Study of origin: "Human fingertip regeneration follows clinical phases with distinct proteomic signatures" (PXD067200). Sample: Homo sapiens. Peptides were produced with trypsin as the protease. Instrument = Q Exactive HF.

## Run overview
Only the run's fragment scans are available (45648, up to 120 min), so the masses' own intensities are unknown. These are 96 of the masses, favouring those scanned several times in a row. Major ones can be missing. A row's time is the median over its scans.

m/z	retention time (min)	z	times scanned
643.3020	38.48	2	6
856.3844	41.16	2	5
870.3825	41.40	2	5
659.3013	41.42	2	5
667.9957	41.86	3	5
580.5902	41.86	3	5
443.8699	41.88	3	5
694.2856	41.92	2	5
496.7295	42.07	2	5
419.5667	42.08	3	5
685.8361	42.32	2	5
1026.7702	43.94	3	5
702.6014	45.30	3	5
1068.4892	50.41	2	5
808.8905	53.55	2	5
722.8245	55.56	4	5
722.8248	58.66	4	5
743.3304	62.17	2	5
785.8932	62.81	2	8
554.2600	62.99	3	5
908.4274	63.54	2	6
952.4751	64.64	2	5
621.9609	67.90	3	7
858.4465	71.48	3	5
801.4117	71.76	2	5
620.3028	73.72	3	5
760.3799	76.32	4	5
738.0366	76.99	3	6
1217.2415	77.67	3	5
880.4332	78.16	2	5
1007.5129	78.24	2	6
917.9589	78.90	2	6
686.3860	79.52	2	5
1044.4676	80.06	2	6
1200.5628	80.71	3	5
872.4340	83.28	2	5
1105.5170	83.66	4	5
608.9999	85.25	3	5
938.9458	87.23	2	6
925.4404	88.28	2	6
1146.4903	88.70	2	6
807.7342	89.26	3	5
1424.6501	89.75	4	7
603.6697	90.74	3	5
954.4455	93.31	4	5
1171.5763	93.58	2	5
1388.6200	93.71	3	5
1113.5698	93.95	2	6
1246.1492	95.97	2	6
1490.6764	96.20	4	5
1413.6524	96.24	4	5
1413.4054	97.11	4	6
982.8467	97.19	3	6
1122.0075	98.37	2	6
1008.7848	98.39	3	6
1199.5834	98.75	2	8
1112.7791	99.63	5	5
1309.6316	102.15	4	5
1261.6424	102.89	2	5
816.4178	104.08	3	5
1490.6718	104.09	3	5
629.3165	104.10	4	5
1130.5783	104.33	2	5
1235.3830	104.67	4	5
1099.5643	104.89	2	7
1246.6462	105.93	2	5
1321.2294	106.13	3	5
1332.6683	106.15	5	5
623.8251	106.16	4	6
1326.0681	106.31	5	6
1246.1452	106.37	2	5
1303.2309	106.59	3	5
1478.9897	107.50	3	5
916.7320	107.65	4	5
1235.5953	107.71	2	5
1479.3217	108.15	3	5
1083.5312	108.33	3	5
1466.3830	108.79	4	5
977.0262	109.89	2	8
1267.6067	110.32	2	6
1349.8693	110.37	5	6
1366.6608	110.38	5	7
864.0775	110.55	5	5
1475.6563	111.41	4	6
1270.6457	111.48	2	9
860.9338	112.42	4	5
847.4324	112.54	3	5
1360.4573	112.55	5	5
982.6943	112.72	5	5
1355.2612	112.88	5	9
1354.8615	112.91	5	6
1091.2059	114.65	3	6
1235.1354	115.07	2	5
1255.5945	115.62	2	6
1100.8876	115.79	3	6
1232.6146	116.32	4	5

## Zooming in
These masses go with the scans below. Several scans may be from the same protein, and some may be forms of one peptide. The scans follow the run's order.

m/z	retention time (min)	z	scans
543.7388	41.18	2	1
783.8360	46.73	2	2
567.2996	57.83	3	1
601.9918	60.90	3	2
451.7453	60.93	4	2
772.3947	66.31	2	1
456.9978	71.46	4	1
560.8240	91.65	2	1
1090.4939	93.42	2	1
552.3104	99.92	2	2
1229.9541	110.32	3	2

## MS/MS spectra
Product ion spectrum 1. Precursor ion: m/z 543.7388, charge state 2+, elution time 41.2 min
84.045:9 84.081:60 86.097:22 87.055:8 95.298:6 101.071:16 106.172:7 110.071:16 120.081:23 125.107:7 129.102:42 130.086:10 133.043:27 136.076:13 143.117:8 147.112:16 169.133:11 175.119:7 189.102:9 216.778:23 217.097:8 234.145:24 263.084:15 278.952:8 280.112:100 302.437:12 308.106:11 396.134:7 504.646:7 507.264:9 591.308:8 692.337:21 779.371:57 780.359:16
Interpretation: C[+57.0215]FSGQC[+57.0215]ISK (0.99)
From: Complement component C7 (C7, P10643)
Fragment matches: 147.11 (y(1)), 234.15 (y(2)), 507.26 (y(4)), 692.34 (y(6)), 779.37 (y(7)), 308.11 (b(2)), 129.10 (y(1)-H2O), 130.09 (y(1)-NH3), 133.04 (a(1)), 280.11 (a(2)), 84.05 (imm(Q-NH3)), 84.08 (imm(K-NH3)), 86.10 (imm(L/I)), 101.07 (imm(Q)), 120.08 (imm(F))

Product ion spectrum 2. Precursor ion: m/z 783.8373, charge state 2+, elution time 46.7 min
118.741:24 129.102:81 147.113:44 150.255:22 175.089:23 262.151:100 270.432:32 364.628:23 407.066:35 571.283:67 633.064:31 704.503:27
Interpretation: KYWNDC[+57.0215]EPPDSR (0.60)
From: Histidine-rich glycoprotein (HRG, P04196), if the peptide is right
Fragment matches: 262.15 (y(2)), 571.28 (y(5))

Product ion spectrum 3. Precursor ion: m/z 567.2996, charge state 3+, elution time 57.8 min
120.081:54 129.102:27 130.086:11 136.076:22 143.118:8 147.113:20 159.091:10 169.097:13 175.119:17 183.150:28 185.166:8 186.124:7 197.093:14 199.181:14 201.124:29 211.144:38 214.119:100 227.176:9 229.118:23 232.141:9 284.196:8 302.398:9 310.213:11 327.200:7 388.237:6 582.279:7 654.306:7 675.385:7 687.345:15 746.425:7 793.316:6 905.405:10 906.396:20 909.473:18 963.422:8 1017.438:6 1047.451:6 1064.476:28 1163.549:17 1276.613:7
Interpretation: VNIPLVTNEEC[+57.0215]QKR (0.99)
From: Plasma kallikrein (KLKB1, P03952)
Fragment matches: 175.12 (y(1)), 963.42 (y(7)), 1064.48 (y(8)), 1163.55 (y(9)), 582.28 (y(9)^2), 1276.61 (y(10)), 687.35 (y(11)^2), 214.12 (b(2)), 327.20 (b(3)), 1047.45 (y(8)-NH3), 197.09 (b(2)-NH3), 186.12 (a(2)), 310.21 (int. PLV)

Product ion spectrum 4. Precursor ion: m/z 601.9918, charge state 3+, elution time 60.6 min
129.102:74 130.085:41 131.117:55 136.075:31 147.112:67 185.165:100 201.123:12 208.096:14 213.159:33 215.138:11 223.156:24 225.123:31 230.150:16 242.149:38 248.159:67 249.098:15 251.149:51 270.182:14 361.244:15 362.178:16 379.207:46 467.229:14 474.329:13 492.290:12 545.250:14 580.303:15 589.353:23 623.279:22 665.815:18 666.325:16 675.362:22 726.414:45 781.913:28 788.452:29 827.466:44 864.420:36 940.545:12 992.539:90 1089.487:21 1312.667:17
Interpretation: LQHLENELTHDIITK (0.99)
From: Alpha-1-antitrypsin (SERPINA1, P01009)
Fragment matches: 147.11 (y(1)), 248.16 (y(2)), 361.24 (y(3)), 474.33 (y(4)), 589.35 (y(5)), 726.41 (y(6)), 827.47 (y(7)), 940.55 (y(8)), 1312.67 (y(11)), 781.91 (y(13)^2), 242.15 (b(2)), 379.21 (b(3)), 492.29 (b(4)), 864.42 (b(7)), 665.82 (b(11)^2), 129.10 (y(1)-H2O), 130.09 (y(1)-NH3), 230.15 (y(2)-H2O), 225.12 (b(2)-NH3), 362.18 (b(3)-NH3), 215.14 (int. LT), 223.16 (int. HL-CO), 251.15 (int. HL)
Apparently also in the isolation window: LVGFIDDAVKK (2+, m/z 602.85): 213.16 (b(2)), 270.18 (b(3)), 675.36 (y(6)), 788.45 (y(7)), 992.54 (y(9))

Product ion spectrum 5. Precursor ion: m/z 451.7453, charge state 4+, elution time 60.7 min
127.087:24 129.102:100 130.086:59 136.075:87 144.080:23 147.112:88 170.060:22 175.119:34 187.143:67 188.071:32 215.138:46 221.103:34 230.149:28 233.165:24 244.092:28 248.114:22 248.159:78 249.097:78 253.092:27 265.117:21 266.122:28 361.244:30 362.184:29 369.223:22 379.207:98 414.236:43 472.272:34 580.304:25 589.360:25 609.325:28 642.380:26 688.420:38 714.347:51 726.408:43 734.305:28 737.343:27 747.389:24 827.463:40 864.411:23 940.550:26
The same neutral mass as scan 4, in a different charge state and at about the same time. The peaks in common include scan 4's b(7), y(1), y(2), y(3), y(5), y(6), y(7) and y(8).
Interpretation: LQHLENELTHDIITK (0.99)
From: Alpha-1-antitrypsin (SERPINA1, P01009)
Fragment matches: 147.11 (y(1)), 248.16 (y(2)), 361.24 (y(3)), 589.36 (y(5)), 726.41 (y(6)), 827.46 (y(7)), 414.24 (y(7)^2), 940.55 (y(8)), 379.21 (b(3)), 864.41 (b(7)), 129.10 (y(1)-H2O), 130.09 (y(1)-NH3), 230.15 (y(2)-H2O), 362.18 (b(3)-NH3)

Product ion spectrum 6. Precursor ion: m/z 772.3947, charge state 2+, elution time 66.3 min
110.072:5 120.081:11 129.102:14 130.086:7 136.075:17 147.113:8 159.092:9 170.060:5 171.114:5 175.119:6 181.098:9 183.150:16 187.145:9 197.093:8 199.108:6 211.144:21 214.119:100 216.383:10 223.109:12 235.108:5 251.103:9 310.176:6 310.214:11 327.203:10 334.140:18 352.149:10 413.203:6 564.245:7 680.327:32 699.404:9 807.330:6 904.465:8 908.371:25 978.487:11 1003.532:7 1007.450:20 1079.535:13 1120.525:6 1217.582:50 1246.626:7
Compared with scan 3, the neutral mass is about 156.10 Da lighter. The peaks in common include that scan's b(2) and b(3). Moved by the same mass: that scan's y(7) to 807.33 (y(6) here), y(8) to 908.37 (y(7) here), y(9) to 1007.45 (y(8) here), y(10) to 1120.53 (y(9) here).
Interpretation: VNIPLVTNEEC[+57.0215]QK (0.99)
From: Plasma kallikrein (KLKB1, P03952)
Fragment matches: 147.11 (y(1)), 564.25 (y(4)), 807.33 (y(6)), 908.37 (y(7)), 1007.45 (y(8)), 1120.53 (y(9)), 1217.58 (y(10)), 214.12 (b(2)), 327.20 (b(3)), 129.10 (y(1)-H2O), 130.09 (y(1)-NH3), 197.09 (b(2)-NH3), 310.18 (b(3)-NH3), 183.15 (int. IP-CO), 211.14 (int. IP), 310.21 (int. PLV)
Apparently also in the isolation window: SYTITGLQPGTDYK (2+, m/z 772.39): 251.10 (b(2)), 352.15 (b(3)), 680.33 (y(6)), 978.49 (y(9)), 1079.54 (y(10))

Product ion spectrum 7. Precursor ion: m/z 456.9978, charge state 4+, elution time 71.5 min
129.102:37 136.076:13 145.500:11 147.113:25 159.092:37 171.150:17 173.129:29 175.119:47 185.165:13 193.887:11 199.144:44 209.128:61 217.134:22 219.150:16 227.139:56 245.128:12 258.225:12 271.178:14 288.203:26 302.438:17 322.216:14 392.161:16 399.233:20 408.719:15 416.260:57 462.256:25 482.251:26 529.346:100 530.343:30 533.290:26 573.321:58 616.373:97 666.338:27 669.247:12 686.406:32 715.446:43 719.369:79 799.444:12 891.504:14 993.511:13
Interpretation: ARPHAWPFM[+15.9949]VSLQLR (0.99)
From: Neutrophil elastase (ELANE, P08246)
Fragment matches: 175.12 (y(1)), 288.20 (y(2)), 416.26 (y(3)), 529.35 (y(4)), 616.37 (y(5)), 715.45 (y(6)), 462.26 (b(4)), 533.29 (b(5)), 719.37 (b(6)), 408.72 (b(7)^2), 482.25 (b(8)^2), 271.18 (y(2)-NH3), 399.23 (y(3)-NH3), 217.13 (int. PF-CO), 245.13 (int. PF), 392.16 (int. PFM[+15.9949]), 159.09 (imm(W))

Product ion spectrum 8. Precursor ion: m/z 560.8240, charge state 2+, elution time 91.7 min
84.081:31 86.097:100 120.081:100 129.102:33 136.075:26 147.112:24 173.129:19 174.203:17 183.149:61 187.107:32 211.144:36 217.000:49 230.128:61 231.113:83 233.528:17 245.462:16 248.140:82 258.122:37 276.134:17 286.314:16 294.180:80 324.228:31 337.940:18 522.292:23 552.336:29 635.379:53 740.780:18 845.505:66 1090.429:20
Interpretation: QFPILLDFK (0.99)
From: Heparin cofactor 2 (SERPIND1, P05546)
Fragment matches: 147.11 (y(1)), 294.18 (y(2)), 522.29 (y(4)), 635.38 (y(5)), 845.51 (y(7)), 276.13 (b(2)), 129.10 (y(1)-H2O), 258.12 (b(2)-H2O), 248.14 (a(2)), 183.15 (int. PI-CO), 211.14 (int. PI), 324.23 (int. PIL), 552.34 (int. PILLD), 84.08 (imm(K-NH3)), 86.10 (imm(L/I)), 120.08 (imm(F))

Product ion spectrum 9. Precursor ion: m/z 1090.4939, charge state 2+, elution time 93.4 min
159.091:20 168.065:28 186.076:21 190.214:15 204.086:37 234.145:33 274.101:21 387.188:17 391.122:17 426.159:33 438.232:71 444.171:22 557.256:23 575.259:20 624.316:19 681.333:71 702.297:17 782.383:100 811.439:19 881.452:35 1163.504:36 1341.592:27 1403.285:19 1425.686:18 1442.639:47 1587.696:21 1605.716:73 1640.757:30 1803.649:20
Interpretation: GDTSTIYTNC[+57.0215]WVTGWGFSK (0.99)
From: Plasma kallikrein (KLKB1, P03952)
Fragment matches: 234.15 (y(2)), 438.23 (y(4)), 624.32 (y(5)), 681.33 (y(6)), 782.38 (y(7)), 881.45 (y(8)), 1341.59 (y(11)), 1442.64 (y(12)), 1605.72 (y(13)), 274.10 (b(3)), 575.26 (b(6)), 1587.70 (y(13)-H2O), 444.17 (b(5)-H2O), 557.26 (b(6)-H2O), 159.09 (imm(W))

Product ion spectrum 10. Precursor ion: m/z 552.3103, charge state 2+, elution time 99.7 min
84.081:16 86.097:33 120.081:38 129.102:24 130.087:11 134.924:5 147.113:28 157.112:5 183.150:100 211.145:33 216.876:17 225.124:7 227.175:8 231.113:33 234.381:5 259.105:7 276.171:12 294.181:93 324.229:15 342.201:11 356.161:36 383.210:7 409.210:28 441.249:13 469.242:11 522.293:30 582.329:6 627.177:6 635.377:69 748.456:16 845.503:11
Relative to scan 8, this peptide measures about 17.03 Da lighter. The peaks in common include scan 8's y(1), y(2), y(4), y(5) and y(7). Shifted by that mass: scan 8's b(2) to 259.11.
Interpretation: [-17.0265]-QFPILLDFK (0.99)
From: Heparin cofactor 2 (SERPIND1, P05546)
Fragment matches: 147.11 (y(1)), 294.18 (y(2)), 409.21 (y(3)), 522.29 (y(4)), 635.38 (y(5)), 748.46 (y(6)), 845.50 (y(7)), 259.11 (b(2)), 356.16 (b(3)), 469.24 (b(4)), 582.33 (b(5)), 129.10 (y(1)-H2O), 130.09 (y(1)-NH3), 276.17 (y(2)-H2O), 231.11 (a(2)), 441.25 (a(4)), 183.15 (int. PI-CO), 211.15 (int. PI), 227.18 (int. IL), 324.23 (int. PIL), 342.20 (int. LLD), 84.08 (imm(K-NH3)), 86.10 (imm(L/I)), 120.08 (imm(F))

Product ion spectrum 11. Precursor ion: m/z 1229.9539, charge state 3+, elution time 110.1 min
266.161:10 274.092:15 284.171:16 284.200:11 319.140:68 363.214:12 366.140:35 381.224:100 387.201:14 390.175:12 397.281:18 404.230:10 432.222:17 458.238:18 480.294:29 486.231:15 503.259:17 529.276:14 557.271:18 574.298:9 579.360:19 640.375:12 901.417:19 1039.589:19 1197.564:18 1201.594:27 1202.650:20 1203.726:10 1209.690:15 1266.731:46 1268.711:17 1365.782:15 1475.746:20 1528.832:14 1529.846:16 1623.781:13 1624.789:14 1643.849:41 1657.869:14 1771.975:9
Interpretation: GNFLAANDQELDC[+57.0215]DILQLEYVGGISM[+15.9949]LIVVPHK (0.90)
From: Heparin cofactor 2 (SERPIND1, P05546)
Fragment matches: 284.17 (y(2)), 381.22 (y(3)), 480.29 (y(4)), 579.36 (y(5)), 1039.59 (y(9)), 1209.69 (y(11)), 1266.73 (y(12)), 1365.78 (y(13)), 1528.83 (y(14)), 1657.87 (y(15)), 319.14 (b(3)), 432.22 (b(4)), 503.26 (b(5)), 574.30 (b(6)), 266.16 (y(2)-H2O), 363.21 (y(3)-H2O), 486.23 (b(5)-NH3), 557.27 (b(6)-NH3), 404.23 (a(4)), 1529.85 (y(14) iso1)

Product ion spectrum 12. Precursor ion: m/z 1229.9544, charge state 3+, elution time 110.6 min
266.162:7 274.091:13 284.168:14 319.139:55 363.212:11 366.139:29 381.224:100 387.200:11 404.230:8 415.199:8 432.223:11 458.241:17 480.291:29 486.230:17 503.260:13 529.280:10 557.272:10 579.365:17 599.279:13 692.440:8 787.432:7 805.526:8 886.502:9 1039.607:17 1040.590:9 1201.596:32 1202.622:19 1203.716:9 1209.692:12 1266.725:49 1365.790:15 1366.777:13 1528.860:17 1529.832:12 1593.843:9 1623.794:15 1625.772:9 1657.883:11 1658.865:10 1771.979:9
Same precursor as scan 11. Recurring here: scan 11's y(4), y(5), y(9), y(11), y(12), y(13), y(14) and y(15).
Interpretation: GNFLAANDQELDC[+57.0215]DILQLEYVGGISM[+15.9949]LIVVPHK (0.90)
From: Heparin cofactor 2 (SERPIND1, P05546)
Fragment matches: 284.17 (y(2)), 381.22 (y(3)), 480.29 (y(4)), 579.37 (y(5)), 692.44 (y(6)), 805.53 (y(7)), 1039.61 (y(9)), 1209.69 (y(11)), 1266.73 (y(12)), 1365.79 (y(13)), 1528.86 (y(14)), 1657.88 (y(15)), 319.14 (b(3)), 432.22 (b(4)), 503.26 (b(5)), 266.16 (y(2)-H2O), 363.21 (y(3)-H2O), 415.20 (b(4)-NH3), 486.23 (b(5)-NH3), 557.27 (b(6)-NH3), 404.23 (a(4))

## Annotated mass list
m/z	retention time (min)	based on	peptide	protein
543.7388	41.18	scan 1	C[+57.0215]FSGQC[+57.0215]ISK	C7
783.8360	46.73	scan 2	KYWNDC[+57.0215]EPPDSR (uncertain)	HRG, if the peptide is right
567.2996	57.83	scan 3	VNIPLVTNEEC[+57.0215]QKR	KLKB1
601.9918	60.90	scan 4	LQHLENELTHDIITK	SERPINA1
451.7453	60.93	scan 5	LQHLENELTHDIITK	SERPINA1
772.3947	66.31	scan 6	VNIPLVTNEEC[+57.0215]QK	KLKB1
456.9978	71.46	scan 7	ARPHAWPFM[+15.9949]VSLQLR	ELANE
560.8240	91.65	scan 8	QFPILLDFK	SERPIND1
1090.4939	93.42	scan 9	GDTSTIYTNC[+57.0215]WVTGWGFSK	KLKB1
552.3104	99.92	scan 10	[-17.0265]-QFPILLDFK	SERPIND1
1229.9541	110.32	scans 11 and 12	GNFLAANDQELDC[+57.0215]DILQLEYVGGISM[+15.9949]LIVVPHK	SERPIND1

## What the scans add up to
- Scans 3, 6 and 9: 3 peptides of Plasma kallikrein (KLKB1, P03952). These scans cover residues 508-526 and 538-551 of its 638 residues.
- Scans 8, 10, 11 and 12: 2 peptides of Heparin cofactor 2 (SERPIND1, P05546). These scans cover residues 229-237 and 330-362 of its 499 residues.